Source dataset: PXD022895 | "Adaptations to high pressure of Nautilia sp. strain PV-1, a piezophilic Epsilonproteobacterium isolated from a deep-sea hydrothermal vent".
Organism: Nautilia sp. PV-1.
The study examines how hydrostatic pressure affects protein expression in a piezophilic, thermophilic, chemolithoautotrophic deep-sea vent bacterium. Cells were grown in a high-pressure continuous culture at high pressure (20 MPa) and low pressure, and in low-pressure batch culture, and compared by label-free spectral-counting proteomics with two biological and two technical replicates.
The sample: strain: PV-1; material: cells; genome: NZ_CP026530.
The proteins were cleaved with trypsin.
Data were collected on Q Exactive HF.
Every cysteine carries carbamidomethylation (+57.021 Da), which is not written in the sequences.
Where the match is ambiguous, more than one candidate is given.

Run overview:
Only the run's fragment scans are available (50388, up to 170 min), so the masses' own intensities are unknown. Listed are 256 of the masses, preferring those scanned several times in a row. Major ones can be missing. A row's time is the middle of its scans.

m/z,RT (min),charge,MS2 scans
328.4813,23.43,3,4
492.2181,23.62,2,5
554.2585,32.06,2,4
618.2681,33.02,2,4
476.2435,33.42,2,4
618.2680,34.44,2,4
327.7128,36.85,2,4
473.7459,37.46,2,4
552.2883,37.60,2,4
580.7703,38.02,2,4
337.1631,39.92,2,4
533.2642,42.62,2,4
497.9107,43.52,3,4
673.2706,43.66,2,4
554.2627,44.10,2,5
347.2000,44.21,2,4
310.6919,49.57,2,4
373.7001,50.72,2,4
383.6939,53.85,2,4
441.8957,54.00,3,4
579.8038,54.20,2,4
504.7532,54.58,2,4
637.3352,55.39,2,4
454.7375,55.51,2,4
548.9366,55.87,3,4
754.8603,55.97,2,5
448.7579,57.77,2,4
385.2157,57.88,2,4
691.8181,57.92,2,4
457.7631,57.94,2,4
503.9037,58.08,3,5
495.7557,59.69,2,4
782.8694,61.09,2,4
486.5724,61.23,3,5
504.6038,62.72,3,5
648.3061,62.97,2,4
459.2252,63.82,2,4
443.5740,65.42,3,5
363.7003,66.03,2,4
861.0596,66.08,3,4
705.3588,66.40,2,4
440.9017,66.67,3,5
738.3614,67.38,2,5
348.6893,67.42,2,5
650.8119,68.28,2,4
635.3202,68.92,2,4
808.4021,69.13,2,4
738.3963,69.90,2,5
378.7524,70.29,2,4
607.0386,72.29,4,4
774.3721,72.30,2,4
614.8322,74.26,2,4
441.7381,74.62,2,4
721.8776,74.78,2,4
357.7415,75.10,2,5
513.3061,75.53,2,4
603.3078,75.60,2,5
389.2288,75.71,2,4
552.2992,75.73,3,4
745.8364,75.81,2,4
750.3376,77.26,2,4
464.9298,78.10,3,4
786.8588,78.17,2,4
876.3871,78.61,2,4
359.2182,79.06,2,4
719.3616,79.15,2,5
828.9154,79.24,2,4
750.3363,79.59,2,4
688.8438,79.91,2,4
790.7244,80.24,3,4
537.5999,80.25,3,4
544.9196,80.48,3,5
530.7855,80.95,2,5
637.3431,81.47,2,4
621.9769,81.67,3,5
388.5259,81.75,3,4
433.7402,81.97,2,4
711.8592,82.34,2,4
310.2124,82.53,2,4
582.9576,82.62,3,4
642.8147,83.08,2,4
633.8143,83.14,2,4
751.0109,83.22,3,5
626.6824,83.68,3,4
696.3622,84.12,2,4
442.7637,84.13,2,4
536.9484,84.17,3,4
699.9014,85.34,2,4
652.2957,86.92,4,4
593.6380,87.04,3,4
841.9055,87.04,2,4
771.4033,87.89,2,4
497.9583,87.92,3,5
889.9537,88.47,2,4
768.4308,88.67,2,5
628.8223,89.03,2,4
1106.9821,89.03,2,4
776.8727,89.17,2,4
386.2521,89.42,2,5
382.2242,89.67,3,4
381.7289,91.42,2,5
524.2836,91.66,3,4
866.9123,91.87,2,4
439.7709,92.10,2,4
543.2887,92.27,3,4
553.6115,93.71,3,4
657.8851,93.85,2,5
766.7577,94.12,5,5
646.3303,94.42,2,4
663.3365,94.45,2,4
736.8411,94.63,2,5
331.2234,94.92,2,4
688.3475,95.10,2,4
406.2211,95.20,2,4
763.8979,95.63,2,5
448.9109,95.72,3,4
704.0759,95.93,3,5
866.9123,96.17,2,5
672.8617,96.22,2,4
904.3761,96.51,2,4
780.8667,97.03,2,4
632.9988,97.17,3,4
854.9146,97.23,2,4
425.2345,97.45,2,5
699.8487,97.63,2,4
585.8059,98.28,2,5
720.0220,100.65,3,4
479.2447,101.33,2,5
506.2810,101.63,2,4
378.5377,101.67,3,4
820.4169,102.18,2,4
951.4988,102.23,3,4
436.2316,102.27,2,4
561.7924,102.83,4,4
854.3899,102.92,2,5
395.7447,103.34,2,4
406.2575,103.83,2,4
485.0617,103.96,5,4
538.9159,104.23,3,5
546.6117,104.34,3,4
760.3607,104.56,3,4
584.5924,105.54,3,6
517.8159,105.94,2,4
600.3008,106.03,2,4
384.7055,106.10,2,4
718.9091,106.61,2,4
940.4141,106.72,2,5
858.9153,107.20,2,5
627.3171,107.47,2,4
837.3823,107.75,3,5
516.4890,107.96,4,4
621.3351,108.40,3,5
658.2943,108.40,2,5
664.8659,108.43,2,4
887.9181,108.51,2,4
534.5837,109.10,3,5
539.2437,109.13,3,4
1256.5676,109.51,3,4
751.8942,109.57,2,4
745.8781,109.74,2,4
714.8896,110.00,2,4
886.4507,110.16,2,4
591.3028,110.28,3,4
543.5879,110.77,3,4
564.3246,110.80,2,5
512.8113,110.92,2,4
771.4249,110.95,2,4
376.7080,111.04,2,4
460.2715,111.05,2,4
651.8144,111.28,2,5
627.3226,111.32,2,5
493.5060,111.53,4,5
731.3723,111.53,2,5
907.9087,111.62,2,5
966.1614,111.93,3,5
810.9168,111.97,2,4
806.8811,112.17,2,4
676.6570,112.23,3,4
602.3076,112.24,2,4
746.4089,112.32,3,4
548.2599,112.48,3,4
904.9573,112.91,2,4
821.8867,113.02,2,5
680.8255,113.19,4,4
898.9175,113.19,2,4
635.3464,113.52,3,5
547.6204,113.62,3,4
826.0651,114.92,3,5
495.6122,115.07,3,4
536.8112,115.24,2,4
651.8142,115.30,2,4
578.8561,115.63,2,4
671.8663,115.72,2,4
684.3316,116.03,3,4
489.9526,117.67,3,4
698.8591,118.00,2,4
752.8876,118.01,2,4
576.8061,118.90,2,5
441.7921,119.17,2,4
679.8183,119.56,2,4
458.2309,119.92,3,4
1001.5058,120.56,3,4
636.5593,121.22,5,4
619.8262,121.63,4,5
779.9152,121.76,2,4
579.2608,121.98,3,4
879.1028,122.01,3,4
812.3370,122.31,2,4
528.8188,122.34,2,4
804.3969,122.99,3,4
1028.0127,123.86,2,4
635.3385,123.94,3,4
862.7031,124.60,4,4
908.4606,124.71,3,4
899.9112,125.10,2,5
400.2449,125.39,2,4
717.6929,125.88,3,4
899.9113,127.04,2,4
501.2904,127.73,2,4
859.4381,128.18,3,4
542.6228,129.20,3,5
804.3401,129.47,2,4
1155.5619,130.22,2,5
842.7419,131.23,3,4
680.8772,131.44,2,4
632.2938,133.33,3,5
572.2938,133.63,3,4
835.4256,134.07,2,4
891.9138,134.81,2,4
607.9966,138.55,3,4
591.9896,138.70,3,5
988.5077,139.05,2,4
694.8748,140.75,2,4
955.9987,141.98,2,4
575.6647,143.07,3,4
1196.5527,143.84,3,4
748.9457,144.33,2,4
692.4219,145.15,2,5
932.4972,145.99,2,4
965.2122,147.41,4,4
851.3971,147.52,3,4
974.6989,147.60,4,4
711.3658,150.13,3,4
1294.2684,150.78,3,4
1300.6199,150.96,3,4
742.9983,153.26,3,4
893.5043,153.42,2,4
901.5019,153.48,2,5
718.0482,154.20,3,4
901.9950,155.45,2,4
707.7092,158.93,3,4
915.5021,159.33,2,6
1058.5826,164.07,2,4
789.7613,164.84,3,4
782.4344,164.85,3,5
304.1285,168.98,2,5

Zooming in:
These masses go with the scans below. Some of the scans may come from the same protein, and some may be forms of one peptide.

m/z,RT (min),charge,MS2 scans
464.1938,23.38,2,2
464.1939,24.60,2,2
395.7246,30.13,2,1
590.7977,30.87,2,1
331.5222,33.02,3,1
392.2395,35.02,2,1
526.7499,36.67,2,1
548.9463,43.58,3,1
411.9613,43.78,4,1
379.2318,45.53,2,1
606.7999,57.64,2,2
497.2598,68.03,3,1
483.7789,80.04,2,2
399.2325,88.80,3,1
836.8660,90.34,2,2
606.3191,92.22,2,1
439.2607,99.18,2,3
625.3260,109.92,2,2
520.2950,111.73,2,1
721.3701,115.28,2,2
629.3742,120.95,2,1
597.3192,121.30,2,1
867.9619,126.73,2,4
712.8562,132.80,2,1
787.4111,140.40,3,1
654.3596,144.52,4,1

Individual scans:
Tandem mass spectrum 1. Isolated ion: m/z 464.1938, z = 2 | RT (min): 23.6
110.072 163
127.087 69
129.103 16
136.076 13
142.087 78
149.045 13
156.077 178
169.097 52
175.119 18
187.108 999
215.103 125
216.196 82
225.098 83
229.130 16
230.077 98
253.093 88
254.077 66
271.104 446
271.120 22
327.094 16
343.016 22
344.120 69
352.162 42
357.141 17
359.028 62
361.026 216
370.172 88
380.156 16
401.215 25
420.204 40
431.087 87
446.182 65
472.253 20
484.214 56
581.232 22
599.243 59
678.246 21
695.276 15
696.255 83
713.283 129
Fragment assignments:
- 110.072: Imm-H
- 156.077: y1
- 187.108: a2
- 215.103: b2
- 230.077: int(ND)
- 253.093: y2-H2O
- 271.104: y2
- 344.120: int(NDN)
- 352.162: y3-H2O
- 370.172: y3
- 484.214: y4
- 581.232: y5-H2O
- 599.243: y5
- 695.276: y6-H2O
- 696.255: y6-NH3
- 713.283: y6
Top hit: DVNDNVDH 99%
Source protein: Polysulphide reductase, NrfD family (NAMH_1520, B9L6C2, Nautilia profundicola)

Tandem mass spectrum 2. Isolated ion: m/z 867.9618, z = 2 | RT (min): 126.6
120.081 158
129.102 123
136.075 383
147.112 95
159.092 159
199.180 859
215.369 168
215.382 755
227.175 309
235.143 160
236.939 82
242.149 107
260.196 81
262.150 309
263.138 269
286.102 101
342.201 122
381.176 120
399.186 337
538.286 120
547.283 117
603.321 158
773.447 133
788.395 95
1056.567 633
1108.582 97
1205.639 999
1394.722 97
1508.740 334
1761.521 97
Fragment assignments:
- 129.102: y1-H2O
- 136.075: Imm-Y
- 147.112: y1
- 199.180: a2
- 227.175: b2
- 242.149: int(IQ)
- 260.196: y2
- 342.201: b3
- 538.286: y4
- 603.321: y10++
- 1108.582: y9
- 1205.639: y10
- 1508.740: y13
Top hit: ILDSTPSIQEIDYIK 99%
Source protein: Carbamoyl phosphate synthase small chain (carA, B9L7I0, Nautilia profundicola)

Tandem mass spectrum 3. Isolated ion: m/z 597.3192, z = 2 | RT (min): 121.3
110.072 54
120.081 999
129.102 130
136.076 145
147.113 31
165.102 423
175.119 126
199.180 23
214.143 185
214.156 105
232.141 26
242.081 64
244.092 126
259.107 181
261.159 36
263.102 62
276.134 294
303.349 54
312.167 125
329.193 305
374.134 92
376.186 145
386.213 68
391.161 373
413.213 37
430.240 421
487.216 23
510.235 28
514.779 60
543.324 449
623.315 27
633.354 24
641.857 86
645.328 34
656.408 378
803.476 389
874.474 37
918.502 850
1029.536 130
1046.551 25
Fragment assignments:
- 120.081: Imm-F
- 175.119: y1
- 232.141: y2
- 244.092: int(QD)
- 259.107: b2-NH3
- 261.159: int(FL)
- 263.102: int(DF)
- 276.134: b2
- 312.167: y3-NH3
- 329.193: y3
- 374.134: b3-NH3
- 376.186: int(DFL)
- 391.161: b3
- 413.213: y4-NH3
- 430.240: y4
- 514.779: y9-H2O++
- 543.324: y5
- 656.408: y6
- 803.476: y7
- 918.502: y8
- 1029.536: y9-NH3
Top hit: FQDFLITPGR 99%
Source protein: Beta-ketoacyl-[acyl-carrier-protein] synthase III (fabH, B9L887, Nautilia profundicola)

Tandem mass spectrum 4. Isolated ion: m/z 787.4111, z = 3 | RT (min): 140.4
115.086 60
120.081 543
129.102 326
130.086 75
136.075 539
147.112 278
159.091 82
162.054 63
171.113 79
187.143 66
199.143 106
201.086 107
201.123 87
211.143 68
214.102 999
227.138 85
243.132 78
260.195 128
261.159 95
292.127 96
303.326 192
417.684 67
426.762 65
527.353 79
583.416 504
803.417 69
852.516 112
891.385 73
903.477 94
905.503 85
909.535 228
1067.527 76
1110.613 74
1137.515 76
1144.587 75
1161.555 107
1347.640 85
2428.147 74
Fragment assignments:
- 120.081: Imm-F
- 129.102: y1-H2O
- 130.086: y1-NH3
- 136.075: Imm-Y
- 147.112: y1
- 187.143: y3++
- 201.123: int(LS)
- 211.143: int(PL)
- 243.132: int(EI)
- 260.195: y2
- 261.159: int(FL)
- 292.127: b2
- 426.762: y8++
- 583.416: y5
- 852.516: y8
- 891.385: b8
- 909.535: y9
- 1110.613: y11
- 1137.515: b10
Top hit: YQN[Deamidated]GEIQGVFLSNGPGDPLILK 85%
Source protein: Carbamoyl phosphate synthase small chain (carA, B9L7I0, Nautilia profundicola)

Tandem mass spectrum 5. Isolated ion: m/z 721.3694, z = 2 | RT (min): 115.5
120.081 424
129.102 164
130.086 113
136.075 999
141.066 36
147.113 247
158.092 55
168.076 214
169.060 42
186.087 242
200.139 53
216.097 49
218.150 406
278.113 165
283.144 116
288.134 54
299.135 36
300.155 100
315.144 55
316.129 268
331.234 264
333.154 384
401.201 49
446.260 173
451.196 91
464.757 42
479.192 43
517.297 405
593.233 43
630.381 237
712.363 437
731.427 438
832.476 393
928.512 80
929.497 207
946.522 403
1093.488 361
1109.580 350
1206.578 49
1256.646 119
Fragment assignments:
- 120.081: Imm-F
- 129.102: y1-H2O
- 130.086: y1-NH3
- 136.075: Imm-Y
- 147.113: y1
- 158.092: a2
- 168.076: b2-H2O
- 169.060: b2-NH3
- 186.087: b2
- 200.139: y2-H2O
- 216.097: int(NT)
- 218.150: y2
- 278.113: int(YN)
- 300.155: int(IAD)
- 315.144: b3-H2O
- 316.129: b3-NH3
- 331.234: y3
- 333.154: b3
- 401.201: int(TIAD)
- 446.260: y4
- 464.757: y9-H2O++
- 479.192: b4-NH3
- 517.297: y5
- 593.233: b5-NH3
- 630.381: y6
- 712.363: prec-H2O++
- 731.427: y7
- 832.476: y8
- 928.512: y9-H2O
- 929.497: y9-NH3
- 946.522: y9
- 1093.488: b10-H2O
- 1109.580: y10
- 1206.578: b11-H2O
- 1256.646: y11
Top hit: QGFYNTTIADIAK 99%
Source protein: Transcriptional regulator, TetR family (NAMH_0571, B9L8M9, Nautilia profundicola)

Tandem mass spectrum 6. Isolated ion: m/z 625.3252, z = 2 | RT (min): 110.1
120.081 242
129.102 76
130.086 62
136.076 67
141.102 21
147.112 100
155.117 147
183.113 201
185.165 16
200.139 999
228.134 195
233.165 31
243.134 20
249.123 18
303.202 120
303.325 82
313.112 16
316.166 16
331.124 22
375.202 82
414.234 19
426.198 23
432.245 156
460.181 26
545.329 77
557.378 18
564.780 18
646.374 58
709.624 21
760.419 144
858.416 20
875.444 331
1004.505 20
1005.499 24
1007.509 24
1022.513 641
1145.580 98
Fragment assignments:
- 120.081: Imm-F
- 129.102: y1-H2O
- 130.086: y1-NH3
- 147.112: y1
- 200.139: a2
- 228.134: b2
- 243.134: int(IE)
- 303.202: y3
- 313.112: int(DNT-H2O)
- 331.124: int(DNT)
- 375.202: b3
- 414.234: y4-H2O
- 432.245: y4
- 545.329: y5
- 646.374: y6
- 760.419: y7
- 858.416: y8-NH3
- 875.444: y8
- 1004.505: y9-H2O
- 1022.513: y9
Top hit: NLFDNTIEGVK 99%
Source protein: Carbamoyl phosphate synthase small chain (carA, B9L7I0, Nautilia profundicola)

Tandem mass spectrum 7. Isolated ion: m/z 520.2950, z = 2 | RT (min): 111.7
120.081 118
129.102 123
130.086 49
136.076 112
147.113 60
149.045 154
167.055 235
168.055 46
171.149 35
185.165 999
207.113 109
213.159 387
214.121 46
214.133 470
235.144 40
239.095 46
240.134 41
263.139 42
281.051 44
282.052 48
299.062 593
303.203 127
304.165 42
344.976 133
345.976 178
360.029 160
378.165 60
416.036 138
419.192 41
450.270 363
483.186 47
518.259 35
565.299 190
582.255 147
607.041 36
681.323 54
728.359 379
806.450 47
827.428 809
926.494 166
Fragment assignments:
- 120.081: Imm-F
- 129.102: y1-H2O
- 130.086: y1-NH3
- 136.076: Imm-Y
- 147.113: y1
- 185.165: a2
- 213.159: b2
- 235.144: int(VY-CO)
- 263.139: int(VY)
- 303.203: y3
- 304.165: int(FGV)
- 378.165: int(VYD)
- 419.192: int(DFGV)
- 450.270: y4
- 483.186: int(YDFG)
- 565.299: y5
- 728.359: y6
- 827.428: y7
- 926.494: y8
Top hit: IVVYDFGVK 99%
Source protein: Carbamoyl phosphate synthase small chain (carA, B9L7I0, Nautilia profundicola)

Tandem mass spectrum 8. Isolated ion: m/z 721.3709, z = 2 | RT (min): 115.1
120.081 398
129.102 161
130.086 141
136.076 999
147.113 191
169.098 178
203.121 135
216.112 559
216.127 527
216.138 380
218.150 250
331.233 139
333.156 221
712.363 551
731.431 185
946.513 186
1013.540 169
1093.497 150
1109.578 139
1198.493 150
Same precursor as scan 5 and at about the same time. Shared peaks include scan 5's b3, y1, y2, y3, y7, y9 and y10.
Fragment assignments:
- 120.081: Imm-F
- 129.102: y1-H2O
- 130.086: y1-NH3
- 136.076: Imm-Y
- 147.113: y1
- 218.150: y2
- 331.233: y3
- 333.156: b3
- 712.363: prec-H2O++
- 731.431: y7
- 946.513: y9
- 1093.497: b10-H2O
- 1109.578: y10
Top hit: QGFYNTTIADIAK 99%
Source protein: Transcriptional regulator, TetR family (NAMH_0571, B9L8M9, Nautilia profundicola)

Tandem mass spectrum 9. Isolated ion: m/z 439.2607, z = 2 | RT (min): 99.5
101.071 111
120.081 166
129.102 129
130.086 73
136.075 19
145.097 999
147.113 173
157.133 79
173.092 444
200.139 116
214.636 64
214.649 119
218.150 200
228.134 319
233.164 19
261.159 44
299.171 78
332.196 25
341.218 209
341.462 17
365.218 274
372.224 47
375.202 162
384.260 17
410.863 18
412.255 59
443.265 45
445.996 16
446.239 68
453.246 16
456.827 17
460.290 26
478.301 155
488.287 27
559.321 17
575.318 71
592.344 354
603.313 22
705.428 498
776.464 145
Fragment assignments:
- 120.081: Imm-F
- 129.102: y1-H2O
- 130.086: y1-NH3
- 145.097: a2
- 147.113: y1
- 173.092: b2
- 200.139: y2-H2O
- 218.150: y2
- 228.134: int(LN)
- 233.164: int(LF-CO)
- 261.159: int(LF)
- 299.171: int(ALN)
- 332.196: int(LFA)
- 341.218: int(LNL)
- 365.218: y3
- 375.202: int(NLF)
- 412.255: int(ALNL)
- 446.239: int(NLFA)
- 460.290: y4-H2O
- 478.301: y4
- 488.287: int(LNLF)
- 575.318: y5-NH3
- 592.344: y5
- 705.428: y6
- 776.464: y7
Top hit: TALNLFAK 99%
Source protein: Transcriptional regulator, TetR family (NAMH_0571, B9L8M9, Nautilia profundicola)

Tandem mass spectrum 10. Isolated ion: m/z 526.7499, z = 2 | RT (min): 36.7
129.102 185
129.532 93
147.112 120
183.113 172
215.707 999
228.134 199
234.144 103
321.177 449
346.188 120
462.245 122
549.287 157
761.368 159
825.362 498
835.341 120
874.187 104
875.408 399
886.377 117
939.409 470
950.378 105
Fragment assignments:
- 129.102: y1-H2O
- 147.112: y1
- 228.134: b2
- 234.144: y2
- 321.177: y3
- 549.287: y5
- 761.368: y7-CH4SO
- 825.362: y7
- 875.408: y8-CH4SO
- 939.409: y8
Top hit: INEM[Oxidation]DISSK 99%
Source protein: Transcriptional regulator, TetR family (NAMH_0571, B9L8M9, Nautilia profundicola)

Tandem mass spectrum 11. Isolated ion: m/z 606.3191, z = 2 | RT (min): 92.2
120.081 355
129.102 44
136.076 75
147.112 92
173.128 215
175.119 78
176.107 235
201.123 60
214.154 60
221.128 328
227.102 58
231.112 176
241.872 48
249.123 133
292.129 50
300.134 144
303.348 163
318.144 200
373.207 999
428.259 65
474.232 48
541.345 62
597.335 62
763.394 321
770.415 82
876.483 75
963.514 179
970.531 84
Fragment assignments:
- 120.081: Imm-F
- 129.102: y1-H2O
- 136.076: Imm-Y
- 147.112: y1
- 173.128: int(SI-CO)
- 201.123: int(SI)
- 221.128: a2
- 227.102: int(PE)
- 231.112: b2-H2O
- 249.123: b2
- 292.129: int(GAY)
- 318.144: b3-H2O
- 373.207: y3
- 763.394: y7
- 876.483: y8
- 963.514: y9
Top hit: FTSIGAYVPEK 95%
Source protein: Beta-ketoacyl-[acyl-carrier-protein] synthase III (fabH, B9L887, Nautilia profundicola)

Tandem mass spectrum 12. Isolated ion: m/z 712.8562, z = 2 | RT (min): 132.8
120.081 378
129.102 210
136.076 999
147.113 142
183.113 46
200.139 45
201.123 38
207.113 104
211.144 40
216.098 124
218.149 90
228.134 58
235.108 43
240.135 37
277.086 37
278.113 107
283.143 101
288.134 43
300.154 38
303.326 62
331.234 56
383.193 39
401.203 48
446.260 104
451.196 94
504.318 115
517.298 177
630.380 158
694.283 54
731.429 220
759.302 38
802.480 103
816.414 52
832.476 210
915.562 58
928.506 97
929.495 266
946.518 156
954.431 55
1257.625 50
Against scan 5, this peptide measures about 17.03 Da lighter. The peaks in common include scan 5's y2, y3, y4, y5, y6, y7, y8 and y9.
Fragment assignments:
- 120.081: Imm-F
- 129.102: y1-H2O
- 136.076: Imm-Y
- 147.113: y1
- 200.139: y2-H2O
- 201.123: y2-NH3
- 216.098: int(NT)
- 218.149: y2
- 278.113: int(YN)
- 288.134: a3
- 300.154: int(IAD)
- 331.234: y3
- 401.203: int(TIAD)
- 446.260: y4
- 517.298: y5
- 630.380: y6
- 694.283: b6
- 731.429: y7
- 832.476: y8
- 928.506: y9-H2O
- 929.495: y9-NH3
- 946.518: y9
Top hit: [Gln->pyro-Glu]-QGFYNTTIADIAK 99%
Source protein: Transcriptional regulator, TetR family (NAMH_0571, B9L8M9, Nautilia profundicola)

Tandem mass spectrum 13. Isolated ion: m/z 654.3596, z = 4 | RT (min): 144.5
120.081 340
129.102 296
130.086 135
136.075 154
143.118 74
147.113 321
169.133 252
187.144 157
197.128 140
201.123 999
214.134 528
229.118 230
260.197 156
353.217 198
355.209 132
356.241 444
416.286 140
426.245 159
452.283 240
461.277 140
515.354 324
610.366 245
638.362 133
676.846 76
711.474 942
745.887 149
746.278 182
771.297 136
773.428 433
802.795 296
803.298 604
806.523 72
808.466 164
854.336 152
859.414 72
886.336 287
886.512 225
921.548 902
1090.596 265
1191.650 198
Fragment assignments:
- 120.081: Imm-F
- 129.102: y1-H2O
- 130.086: y1-NH3
- 136.075: Imm-Y
- 143.118: a2
- 147.113: y1
- 201.123: y2-NH3
- 229.118: int(DI)
- 355.209: y3
- 426.245: y4
- 461.277: b9++
- 610.366: y6
- 773.428: y7
- 806.523: b8
- 886.512: y8
- 921.548: b9
- 1090.596: y10
- 1191.650: y11
Top hit: LGIVRPAVDISAACTGFIYALAHAK 90%
Source protein: Beta-ketoacyl-[acyl-carrier-protein] synthase III (fabH, B9L887, Nautilia profundicola)

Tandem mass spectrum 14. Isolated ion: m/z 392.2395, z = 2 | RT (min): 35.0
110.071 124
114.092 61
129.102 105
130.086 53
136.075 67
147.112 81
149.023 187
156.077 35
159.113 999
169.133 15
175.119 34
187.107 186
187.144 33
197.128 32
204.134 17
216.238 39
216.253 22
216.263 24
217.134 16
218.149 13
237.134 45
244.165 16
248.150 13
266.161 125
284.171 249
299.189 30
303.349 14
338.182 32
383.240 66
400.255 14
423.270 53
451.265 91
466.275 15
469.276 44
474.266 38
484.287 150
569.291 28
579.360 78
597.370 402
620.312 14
Fragment assignments:
- 110.071: Imm-H
- 129.102: y1-H2O
- 130.086: y1-NH3
- 147.112: y1
- 159.113: a2
- 187.107: b2
- 237.134: int(VH)
- 266.161: y2-H2O
- 284.171: y2
- 299.189: y5++
- 338.182: int(TVH)
- 383.240: y3
- 451.265: int(LTVH)
- 466.275: y4-H2O
- 484.287: y4
- 579.360: y5-H2O
- 597.370: y5
Top hit: SVLTVHK 90%
Source protein: Beta-ketoacyl-[acyl-carrier-protein] synthase III (fabH, B9L887, Nautilia profundicola)

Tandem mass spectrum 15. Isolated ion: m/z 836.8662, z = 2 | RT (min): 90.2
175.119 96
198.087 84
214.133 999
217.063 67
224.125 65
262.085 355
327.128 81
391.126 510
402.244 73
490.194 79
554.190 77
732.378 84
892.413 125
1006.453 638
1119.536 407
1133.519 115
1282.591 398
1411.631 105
Fragment assignments:
- 175.119: y1
- 198.087: b2-CH4SO
- 262.085: b2
- 327.128: b3-CH4SO
- 391.126: b3
- 402.244: y3
- 490.194: b4-CH4SO
- 554.190: b4
- 732.378: y6
- 892.413: y7
- 1006.453: y8
- 1119.536: y9
- 1282.591: y10
- 1411.631: y11
Top hit: M[Oxidation]NEYINCCGLNIR 99%
Source protein: Polysulphide reductase, NrfD family (NAMH_1520, B9L6C2, Nautilia profundicola)

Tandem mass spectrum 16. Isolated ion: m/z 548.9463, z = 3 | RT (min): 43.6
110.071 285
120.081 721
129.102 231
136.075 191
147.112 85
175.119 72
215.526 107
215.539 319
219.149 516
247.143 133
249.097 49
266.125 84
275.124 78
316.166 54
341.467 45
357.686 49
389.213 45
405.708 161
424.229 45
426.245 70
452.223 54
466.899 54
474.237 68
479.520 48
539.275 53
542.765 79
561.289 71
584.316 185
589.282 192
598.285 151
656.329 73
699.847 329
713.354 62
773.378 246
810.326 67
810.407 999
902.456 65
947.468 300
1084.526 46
Fragment assignments:
- 110.071: Imm-H
- 120.081: Imm-F
- 175.119: y1
- 219.149: a2
- 247.143: b2
- 266.125: int(QH)
- 275.124: int(HH)
- 316.166: b3-H2O
- 405.708: y8++
- 426.245: y4
- 452.223: int(SVQH)
- 466.899: y13+++
- 474.237: y9++
- 542.765: y10++
- 584.316: y6
- 598.285: y11-NH3++
- 656.329: y12++
- 699.847: y13++
- 713.354: y7
- 773.378: y14++
- 810.407: y8
- 947.468: y9
- 1084.526: y10
Top hit: VFSVQHHPEASPGPR 99%
Source protein: Carbamoyl phosphate synthase small chain (carA, B9L7I0, Nautilia profundicola)

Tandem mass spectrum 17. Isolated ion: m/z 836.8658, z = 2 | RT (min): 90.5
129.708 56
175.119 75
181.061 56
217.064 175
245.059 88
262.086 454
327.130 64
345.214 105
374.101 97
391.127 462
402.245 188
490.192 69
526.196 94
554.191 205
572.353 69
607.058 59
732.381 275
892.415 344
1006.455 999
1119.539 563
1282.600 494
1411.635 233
The same precursor as scan 15 and at about the same time. The peaks in common include that scan's y1, y3, y6, y7, y8, y9, y10 and y11.
Fragment assignments:
- 175.119: y1
- 245.059: b2-NH3
- 262.086: b2
- 327.130: b3-CH4SO
- 374.101: b3-NH3
- 391.127: b3
- 402.245: y3
- 490.192: b4-CH4SO
- 526.196: a4
- 554.191: b4
- 572.353: y5
- 732.381: y6
- 892.415: y7
- 1006.455: y8
- 1119.539: y9
- 1282.600: y10
- 1411.635: y11
Top hit: M[Oxidation]NEYINCCGLNIR 99%
Source protein: Polysulphide reductase, NrfD family (NAMH_1520, B9L6C2, Nautilia profundicola)

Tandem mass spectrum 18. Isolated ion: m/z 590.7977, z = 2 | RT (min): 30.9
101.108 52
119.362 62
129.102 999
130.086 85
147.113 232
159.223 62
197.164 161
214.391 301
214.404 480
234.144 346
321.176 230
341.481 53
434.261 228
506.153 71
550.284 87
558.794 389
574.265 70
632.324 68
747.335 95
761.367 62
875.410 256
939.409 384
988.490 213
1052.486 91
Compared with scan 10, this peptide measures about 128.10 Da heavier. Shared peaks include that scan's y1, y2, y3 and y8.
Fragment assignments:
- 101.108: a1
- 129.102: y1-H2O
- 130.086: y1-NH3
- 147.113: y1
- 234.144: y2
- 321.176: y3
- 434.261: y4
- 506.153: int(NEM[Oxidation]D)
- 558.794: prec-CH4SO++
- 632.324: y6-CH4SO
- 747.335: b6
- 761.367: y7-CH4SO
- 875.410: y8-CH4SO
- 939.409: y8
- 988.490: y9-CH4SO
- 1052.486: y9
Top hit: KINEM[Oxidation]DISSK 99%
Source protein: Transcriptional regulator, TetR family (NAMH_0571, B9L8M9, Nautilia profundicola)

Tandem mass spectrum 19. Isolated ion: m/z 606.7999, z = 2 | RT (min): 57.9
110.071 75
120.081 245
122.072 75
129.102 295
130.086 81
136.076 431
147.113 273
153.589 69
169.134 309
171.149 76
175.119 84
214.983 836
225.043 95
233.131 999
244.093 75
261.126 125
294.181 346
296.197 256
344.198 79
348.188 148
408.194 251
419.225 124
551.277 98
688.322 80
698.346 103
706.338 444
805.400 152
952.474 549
Fragment assignments:
- 120.081: Imm-F
- 129.102: y1-H2O
- 130.086: y1-NH3
- 147.113: y1
- 233.131: a2
- 261.126: b2
- 344.198: b3-CH4SO
- 348.188: y4
- 408.194: b3
- 419.225: y5
- 688.322: y8-H2O
- 706.338: y8
- 805.400: y9
- 952.474: y10
Top hit: M[Oxidation]IFVTGEAGSGK 99%
Source protein: AAA+ ATPase domain-containing protein (NAMH_1262, B9L5L7, Nautilia profundicola)

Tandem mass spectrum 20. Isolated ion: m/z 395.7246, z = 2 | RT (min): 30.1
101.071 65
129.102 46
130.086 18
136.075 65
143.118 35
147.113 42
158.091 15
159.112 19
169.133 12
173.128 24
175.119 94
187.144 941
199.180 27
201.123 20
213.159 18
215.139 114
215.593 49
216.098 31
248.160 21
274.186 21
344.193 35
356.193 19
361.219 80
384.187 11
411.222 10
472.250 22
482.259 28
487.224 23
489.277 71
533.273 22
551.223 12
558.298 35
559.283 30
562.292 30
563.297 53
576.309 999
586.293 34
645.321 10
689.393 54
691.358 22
Fragment assignments:
- 101.071: Imm-Q
- 158.091: y1-NH3
- 173.128: int(LS-CO)
- 175.119: y1
- 187.144: a2
- 201.123: int(LS)
- 215.139: b2
- 216.098: int(SQ)
- 274.186: y2
- 344.193: y3-NH3
- 361.219: y3
- 472.250: y4-NH3
- 489.277: y4
- 558.298: y5-H2O
- 559.283: y5-NH3
- 576.309: y5
- 689.393: y6
Top hit: TLSQSVR 99%
Source protein: Beta-ketoacyl-[acyl-carrier-protein] synthase III (fabH, B9L887, Nautilia profundicola)

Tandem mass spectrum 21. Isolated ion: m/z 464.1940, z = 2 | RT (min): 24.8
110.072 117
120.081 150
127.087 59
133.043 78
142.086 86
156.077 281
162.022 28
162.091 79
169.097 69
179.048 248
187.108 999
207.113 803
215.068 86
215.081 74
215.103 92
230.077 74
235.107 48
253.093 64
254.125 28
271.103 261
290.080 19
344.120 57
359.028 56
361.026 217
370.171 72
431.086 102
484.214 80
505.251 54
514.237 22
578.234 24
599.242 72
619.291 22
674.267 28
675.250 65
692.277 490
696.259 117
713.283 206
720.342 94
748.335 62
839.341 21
The same precursor as scan 1. The peaks in common include that scan's b2, y1, y2, y3, y4, y5 and y6.
Fragment assignments:
- 110.072: Imm-H
- 156.077: y1
- 187.108: a2
- 215.103: b2
- 230.077: int(ND)
- 253.093: y2-H2O
- 271.103: y2
- 344.120: int(NDN)
- 370.171: y3
- 484.214: y4
- 599.242: y5
- 696.259: y6-NH3
- 713.283: y6
Top hit: DVNDNVDH 98%
Source protein: Polysulphide reductase, NrfD family (NAMH_1520, B9L6C2, Nautilia profundicola)

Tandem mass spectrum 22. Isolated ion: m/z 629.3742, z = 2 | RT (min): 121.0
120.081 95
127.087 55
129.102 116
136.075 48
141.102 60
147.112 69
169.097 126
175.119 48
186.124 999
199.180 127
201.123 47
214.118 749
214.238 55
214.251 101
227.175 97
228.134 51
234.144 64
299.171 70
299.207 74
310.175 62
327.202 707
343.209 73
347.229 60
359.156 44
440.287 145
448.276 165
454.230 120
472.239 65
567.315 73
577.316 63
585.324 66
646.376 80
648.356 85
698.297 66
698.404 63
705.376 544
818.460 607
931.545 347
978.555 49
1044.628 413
Fragment assignments:
- 129.102: y1-H2O
- 147.112: y1
- 186.124: a2
- 199.180: int(LI-CO)
- 201.123: int(LS)
- 214.118: b2
- 227.175: int(LI)
- 234.144: y2
- 299.207: a3
- 310.175: b3-NH3
- 327.202: b3
- 347.229: y3
- 359.156: int(GAET)
- 440.287: b4
- 448.276: y4
- 577.316: y5
- 648.356: y6
- 705.376: y7
- 818.460: y8
- 931.545: y9
- 1044.628: y10
Top hit: NVLIIGAETLSK 99%
Source protein: Beta-ketoacyl-[acyl-carrier-protein] synthase III (fabH, B9L887, Nautilia profundicola)

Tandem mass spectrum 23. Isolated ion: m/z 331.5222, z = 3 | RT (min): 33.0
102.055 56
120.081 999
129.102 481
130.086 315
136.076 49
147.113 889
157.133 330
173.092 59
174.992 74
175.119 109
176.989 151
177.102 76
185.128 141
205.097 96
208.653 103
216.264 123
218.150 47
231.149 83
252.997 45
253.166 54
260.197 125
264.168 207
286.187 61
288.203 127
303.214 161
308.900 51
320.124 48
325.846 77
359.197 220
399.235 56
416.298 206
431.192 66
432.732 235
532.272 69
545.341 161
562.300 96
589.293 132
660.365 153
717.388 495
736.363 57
Fragment assignments:
- 102.055: Imm-E
- 120.081: Imm-F
- 129.102: y1-H2O
- 130.086: y1-NH3
- 147.113: y1
- 177.102: int(FG-CO)
- 205.097: int(FG)
- 208.653: y3++
- 264.168: y4-H2O++
- 286.187: y2-NH3
- 303.214: y2
- 320.124: int(FGD)
- 325.846: prec-NH3+++
- 359.197: y6++
- 399.235: int(EIR)
- 416.298: y3
- 431.192: b4-NH3
- 432.732: y7++
- 545.341: y4
- 660.365: y5
- 717.388: y6
Top hit: KFGDEIRK 99%
Source protein: Transcriptional regulator, TetR family (NAMH_0571, B9L8M9, Nautilia profundicola)

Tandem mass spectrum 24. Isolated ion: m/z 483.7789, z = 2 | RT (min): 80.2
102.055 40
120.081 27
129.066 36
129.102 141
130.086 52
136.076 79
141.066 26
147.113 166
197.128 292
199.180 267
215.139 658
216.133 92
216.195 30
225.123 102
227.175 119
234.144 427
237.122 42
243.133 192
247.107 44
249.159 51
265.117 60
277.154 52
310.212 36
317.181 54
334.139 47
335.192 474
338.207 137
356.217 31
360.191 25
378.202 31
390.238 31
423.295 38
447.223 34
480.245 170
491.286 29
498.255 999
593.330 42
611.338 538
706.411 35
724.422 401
Fragment assignments:
- 102.055: a1
- 129.102: y1-H2O
- 130.086: y1-NH3
- 136.076: Imm-Y
- 147.113: y1
- 199.180: int(LL-CO)
- 215.139: a2
- 216.133: y2-H2O
- 225.123: b2-H2O
- 227.175: int(LL)
- 234.144: y2
- 237.122: int(YT-CO)
- 243.133: b2
- 247.107: int(YT-H2O)
- 249.159: int(IY-CO)
- 265.117: int(YT)
- 277.154: int(IY)
- 317.181: y3-H2O
- 335.192: y3
- 338.207: b3-H2O
- 356.217: b3
- 360.191: int(IYT-H2O)
- 378.202: int(IYT)
- 390.238: int(LIY)
- 480.245: y4-H2O
- 491.286: int(LIYT)
- 498.255: y4
- 593.330: y5-H2O
- 611.338: y5
- 706.411: y6-H2O
- 724.422: y6
Top hit: ELLIYTSK 99%
Source protein: Transcriptional regulator, TetR family (NAMH_0571, B9L8M9, Nautilia profundicola)

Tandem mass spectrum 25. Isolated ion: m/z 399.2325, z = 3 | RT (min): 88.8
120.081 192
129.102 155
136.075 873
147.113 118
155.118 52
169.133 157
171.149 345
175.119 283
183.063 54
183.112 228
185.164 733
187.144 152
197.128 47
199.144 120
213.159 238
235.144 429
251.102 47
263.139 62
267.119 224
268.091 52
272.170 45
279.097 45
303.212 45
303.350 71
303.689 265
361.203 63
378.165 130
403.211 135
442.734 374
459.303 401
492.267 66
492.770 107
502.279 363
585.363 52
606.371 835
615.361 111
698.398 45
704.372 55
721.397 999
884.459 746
Compared with scan 7, the neutral mass is about 156.10 Da heavier. Shared peaks include scan 7's b2. Shifted by that mass: scan 7's y1 to 303.212 (y2 here), y3 to 459.303 (y4 here), y4 to 606.371 (y5 here), y5 to 721.397 (y6 here), y6 to 884.459 (y7 here).
Fragment assignments:
- 120.081: Imm-F
- 136.075: Imm-Y
- 171.149: int(VV-CO)
- 175.119: y1
- 185.164: a2
- 199.144: int(VV)
- 213.159: b2
- 235.144: int(VY-CO)
- 251.102: int(YD-CO)
- 263.139: int(VY)
- 279.097: int(YD)
- 303.212: y2
- 303.689: y5++
- 361.203: y6++
- 378.165: int(VYD)
- 442.734: y7++
- 459.303: y4
- 492.267: y8++
- 502.279: b9-H2O++
- 606.371: y5
- 704.372: y6-NH3
- 721.397: y6
- 884.459: y7
Top hit: IVVYDFGVKR 99%
Source protein: Carbamoyl phosphate synthase small chain (carA, B9L7I0, Nautilia profundicola)

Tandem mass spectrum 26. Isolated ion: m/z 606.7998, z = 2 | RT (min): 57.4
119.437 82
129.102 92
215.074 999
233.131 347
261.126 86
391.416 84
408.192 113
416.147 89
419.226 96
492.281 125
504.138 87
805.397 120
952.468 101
Same precursor as scan 19. Shared peaks include that scan's b2, b3, y5, y9 and y10.
Fragment assignments:
- 129.102: y1-H2O
- 233.131: a2
- 261.126: b2
- 408.192: b3
- 419.226: y5
- 805.397: y9
- 952.468: y10
Top hit: M[Oxidation]IFVTGEAGSGK 90%
Source protein: AAA+ ATPase domain-containing protein (NAMH_1262, B9L5L7, Nautilia profundicola)

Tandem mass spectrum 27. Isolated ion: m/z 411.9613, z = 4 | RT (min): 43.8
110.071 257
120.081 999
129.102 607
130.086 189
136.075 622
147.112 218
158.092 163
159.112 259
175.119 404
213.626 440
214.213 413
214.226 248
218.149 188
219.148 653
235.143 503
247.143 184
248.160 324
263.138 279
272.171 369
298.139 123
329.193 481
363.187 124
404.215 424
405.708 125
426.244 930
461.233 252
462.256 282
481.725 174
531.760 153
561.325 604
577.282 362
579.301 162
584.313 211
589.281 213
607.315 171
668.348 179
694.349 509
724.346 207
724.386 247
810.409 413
The same neutral mass as scan 16, in a different charge state and at about the same time. The peaks in common include scan 16's b2, y1, y4, y6, y8 and y8++.
Fragment assignments:
- 110.071: Imm-H
- 120.081: Imm-F
- 158.092: y1-NH3
- 175.119: y1
- 213.626: y4++
- 219.148: a2
- 247.143: b2
- 272.171: y2
- 298.139: int(PEA)
- 329.193: y3
- 405.708: y8++
- 426.244: y4
- 584.313: y6
- 810.409: y8
Top hit: VFSVQHHPEASPGPR 99%
Source protein: Carbamoyl phosphate synthase small chain (carA, B9L7I0, Nautilia profundicola)

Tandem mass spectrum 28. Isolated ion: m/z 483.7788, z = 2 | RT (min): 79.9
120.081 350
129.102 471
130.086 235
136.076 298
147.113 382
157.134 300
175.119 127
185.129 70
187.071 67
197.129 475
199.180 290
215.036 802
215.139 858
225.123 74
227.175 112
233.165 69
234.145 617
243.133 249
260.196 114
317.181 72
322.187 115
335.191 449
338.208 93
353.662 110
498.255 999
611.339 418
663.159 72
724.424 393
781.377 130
Same precursor as scan 24 and at about the same time. Recurring here: scan 24's b2, y1, y2, y3, y4, y5 and y6.
Fragment assignments:
- 129.102: y1-H2O
- 130.086: y1-NH3
- 136.076: Imm-Y
- 147.113: y1
- 199.180: int(LL-CO)
- 215.139: a2
- 225.123: b2-H2O
- 227.175: int(LL)
- 234.145: y2
- 243.133: b2
- 317.181: y3-H2O
- 335.191: y3
- 338.208: b3-H2O
- 498.255: y4
- 611.339: y5
- 724.424: y6
Top hit: ELLIYTSK 99%
Source protein: Transcriptional regulator, TetR family (NAMH_0571, B9L8M9, Nautilia profundicola)

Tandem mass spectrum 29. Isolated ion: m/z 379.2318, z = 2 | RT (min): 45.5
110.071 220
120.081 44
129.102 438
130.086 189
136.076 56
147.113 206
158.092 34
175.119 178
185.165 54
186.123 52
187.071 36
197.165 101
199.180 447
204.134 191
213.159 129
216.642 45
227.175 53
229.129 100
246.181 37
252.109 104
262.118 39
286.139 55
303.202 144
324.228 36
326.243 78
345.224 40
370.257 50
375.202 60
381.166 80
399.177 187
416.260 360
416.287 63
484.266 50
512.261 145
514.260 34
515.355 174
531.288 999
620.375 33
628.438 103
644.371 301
Fragment assignments:
- 158.092: y1-NH3
- 175.119: y1
- 187.071: int(DA)
- 199.180: a2
- 227.175: b2
- 229.129: y2-NH3
- 286.139: int(DAV)
- 345.224: y3
- 416.260: y4
- 514.260: y5-NH3
- 531.288: y5
- 644.371: y6
Top hit: IIDAVAR 99%
Source protein: Beta-ketoacyl-[acyl-carrier-protein] synthase III (fabH, B9L887, Nautilia profundicola)
Probably co-isolated: KIVLVGK (2+), giving y1 147.113, y2 204.134, y3 303.202, y4 416.287, y5 515.355, y6 628.438

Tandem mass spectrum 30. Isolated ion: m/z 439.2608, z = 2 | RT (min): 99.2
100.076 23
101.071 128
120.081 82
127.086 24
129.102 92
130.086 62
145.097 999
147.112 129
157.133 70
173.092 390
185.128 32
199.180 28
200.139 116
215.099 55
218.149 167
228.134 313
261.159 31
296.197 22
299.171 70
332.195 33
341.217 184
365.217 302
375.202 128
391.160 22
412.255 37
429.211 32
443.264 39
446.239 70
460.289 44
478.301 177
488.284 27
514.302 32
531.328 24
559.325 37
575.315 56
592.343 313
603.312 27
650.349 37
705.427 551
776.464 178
Same precursor as scan 9 and at about the same time. The peaks in common include scan 9's b2, y1, y2, y3, y4, y5, y6 and y7.
Fragment assignments:
- 120.081: Imm-F
- 129.102: y1-H2O
- 130.086: y1-NH3
- 145.097: a2
- 147.112: y1
- 157.133: int(AL-CO)
- 173.092: b2
- 185.128: int(AL)
- 200.139: y2-H2O
- 218.149: y2
- 228.134: int(LN)
- 261.159: int(LF)
- 299.171: int(ALN)
- 332.195: int(LFA)
- 341.217: int(LNL)
- 365.217: y3
- 375.202: int(NLF)
- 412.255: int(ALNL)
- 446.239: int(NLFA)
- 460.289: y4-H2O
- 478.301: y4
- 488.284: int(LNLF)
- 575.315: y5-NH3
- 592.343: y5
- 705.427: y6
- 776.464: y7
Top hit: TALNLFAK 99%
Source protein: Transcriptional regulator, TetR family (NAMH_0571, B9L8M9, Nautilia profundicola)

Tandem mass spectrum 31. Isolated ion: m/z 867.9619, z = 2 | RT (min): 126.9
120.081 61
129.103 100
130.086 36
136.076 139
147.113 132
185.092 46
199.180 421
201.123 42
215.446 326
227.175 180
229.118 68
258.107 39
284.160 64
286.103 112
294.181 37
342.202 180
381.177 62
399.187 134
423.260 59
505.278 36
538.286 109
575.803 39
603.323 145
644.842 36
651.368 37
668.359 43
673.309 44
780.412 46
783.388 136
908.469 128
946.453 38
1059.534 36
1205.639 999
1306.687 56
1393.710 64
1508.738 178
Same precursor as scan 2 and at about the same time. The peaks in common include scan 2's b2, b3, y1, y4, y10, y10++ and y13.
Fragment assignments:
- 129.103: y1-H2O
- 130.086: y1-NH3
- 136.076: Imm-Y
- 147.113: y1
- 185.092: int(PS)
- 199.180: a2
- 201.123: int(SI)
- 227.175: b2
- 229.118: int(LD)
- 258.107: int(QE)
- 342.202: b3
- 423.260: y3
- 538.286: y4
- 603.323: y10++
- 644.842: y11-H2O++
- 651.368: y5
- 668.359: int(PSIQEI)
- 780.412: y6
- 908.469: y7
- 1205.639: y10
- 1306.687: y11
- 1393.710: y12
- 1508.738: y13
Top hit: ILDSTPSIQEIDYIK 99%
Source protein: Carbamoyl phosphate synthase small chain (carA, B9L7I0, Nautilia profundicola)

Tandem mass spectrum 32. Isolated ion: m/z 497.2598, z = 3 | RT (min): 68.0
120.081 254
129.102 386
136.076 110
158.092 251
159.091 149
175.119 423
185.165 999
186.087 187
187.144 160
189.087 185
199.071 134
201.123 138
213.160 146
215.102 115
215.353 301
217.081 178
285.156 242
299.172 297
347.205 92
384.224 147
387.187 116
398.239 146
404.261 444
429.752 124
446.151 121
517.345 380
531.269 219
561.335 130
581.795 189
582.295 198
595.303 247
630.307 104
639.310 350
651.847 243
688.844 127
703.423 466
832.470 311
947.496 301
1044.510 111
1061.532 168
Fragment assignments:
- 158.092: y1-NH3
- 159.091: Imm-W
- 175.119: y1
- 185.165: a2
- 189.087: int(DT-CO)
- 199.071: int(DT-H2O)
- 213.160: b2
- 215.102: int(VD)
- 217.081: int(DT)
- 404.261: y3
- 446.151: int(DTND)
- 517.345: y4
- 531.269: y8++
- 581.795: y9++
- 582.295: y9++ M+1
- 630.307: y10-H2O++
- 639.310: y10++
- 688.844: y11++
- 703.423: y5
- 832.470: y6
- 947.496: y7
- 1044.510: y8-NH3
- 1061.532: y8
Top hit: IVDTNDEWITKR 99%
Source protein: Beta-ketoacyl-[acyl-carrier-protein] synthase III (fabH, B9L887, Nautilia profundicola)

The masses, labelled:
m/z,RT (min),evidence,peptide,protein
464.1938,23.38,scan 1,DVNDNVDH,"Polysulphide reductase, NrfD family (B9L6C2)"
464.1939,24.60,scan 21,DVNDNVDH,"Polysulphide reductase, NrfD family (B9L6C2)"
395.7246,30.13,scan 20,TLSQSVR,fabH
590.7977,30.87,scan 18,KINEM[Oxidation]DISSK,"Transcriptional regulator, TetR family (B9L8M9)"
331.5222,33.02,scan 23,KFGDEIRK,"Transcriptional regulator, TetR family (B9L8M9)"
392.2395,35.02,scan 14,SVLTVHK,fabH
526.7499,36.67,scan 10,INEM[Oxidation]DISSK,"Transcriptional regulator, TetR family (B9L8M9)"
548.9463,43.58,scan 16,VFSVQHHPEASPGPR,carA
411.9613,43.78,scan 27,VFSVQHHPEASPGPR,carA
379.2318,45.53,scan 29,IIDAVAR,fabH
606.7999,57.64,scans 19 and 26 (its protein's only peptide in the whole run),M[Oxidation]IFVTGEAGSGK,AAA+ ATPase domain-containing protein (B9L5L7) (rests on one peptide)
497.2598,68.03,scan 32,IVDTNDEWITKR,fabH
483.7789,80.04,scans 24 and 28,ELLIYTSK,"Transcriptional regulator, TetR family (B9L8M9)"
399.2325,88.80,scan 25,IVVYDFGVKR,carA
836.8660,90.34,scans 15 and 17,M[Oxidation]NEYINCCGLNIR,"Polysulphide reductase, NrfD family (B9L6C2)"
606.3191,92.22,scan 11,FTSIGAYVPEK,fabH
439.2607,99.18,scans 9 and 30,TALNLFAK,"Transcriptional regulator, TetR family (B9L8M9)"
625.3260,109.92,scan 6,NLFDNTIEGVK,carA
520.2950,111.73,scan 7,IVVYDFGVK,carA
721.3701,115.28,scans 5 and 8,QGFYNTTIADIAK,"Transcriptional regulator, TetR family (B9L8M9)"
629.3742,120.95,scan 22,NVLIIGAETLSK,fabH
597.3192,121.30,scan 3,FQDFLITPGR,fabH
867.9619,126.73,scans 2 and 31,ILDSTPSIQEIDYIK,carA
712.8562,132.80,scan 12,[Gln->pyro-Glu]-QGFYNTTIADIAK,"Transcriptional regulator, TetR family (B9L8M9)"
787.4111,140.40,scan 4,YQN[Deamidated]GEIQGVFLSNGPGDPLILK,carA
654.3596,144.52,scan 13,LGIVRPAVDISAACTGFIYALAHAK,fabH

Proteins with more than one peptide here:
- Scans 1, 15, 17 and 21: 2 peptides of Polysulphide reductase, NrfD family (NAMH_1520, B9L6C2, Nautilia profundicola). These scans cover residues 1-13 and 426-433 of its 433 residues.
- Scans 2, 4, 6, 7, 16, 25, 27 and 31: 6 peptides of Carbamoyl phosphate synthase small chain (carA, B9L7I0, Nautilia profundicola). These scans cover residues 143-157, 188-197, 226-247, 330-340 and 346-360 of its 373 residues.
- Scans 3, 11, 13, 14, 20, 22, 29 and 32: 8 peptides of Beta-ketoacyl-[acyl-carrier-protein] synthase III (fabH, B9L887, Nautilia profundicola). These scans cover residues 5-15, 25-36, 98-122, 132-143, 186-195, 222-228, 253-259 and 268-274 of its 321 residues.
- Scans 5, 8, 9, 10, 12, 18, 23, 24, 28 and 30: 6 peptides of Transcriptional regulator, TetR family (NAMH_0571, B9L8M9, Nautilia profundicola). These scans cover residues 26-46 and 68-92 of its 206 residues.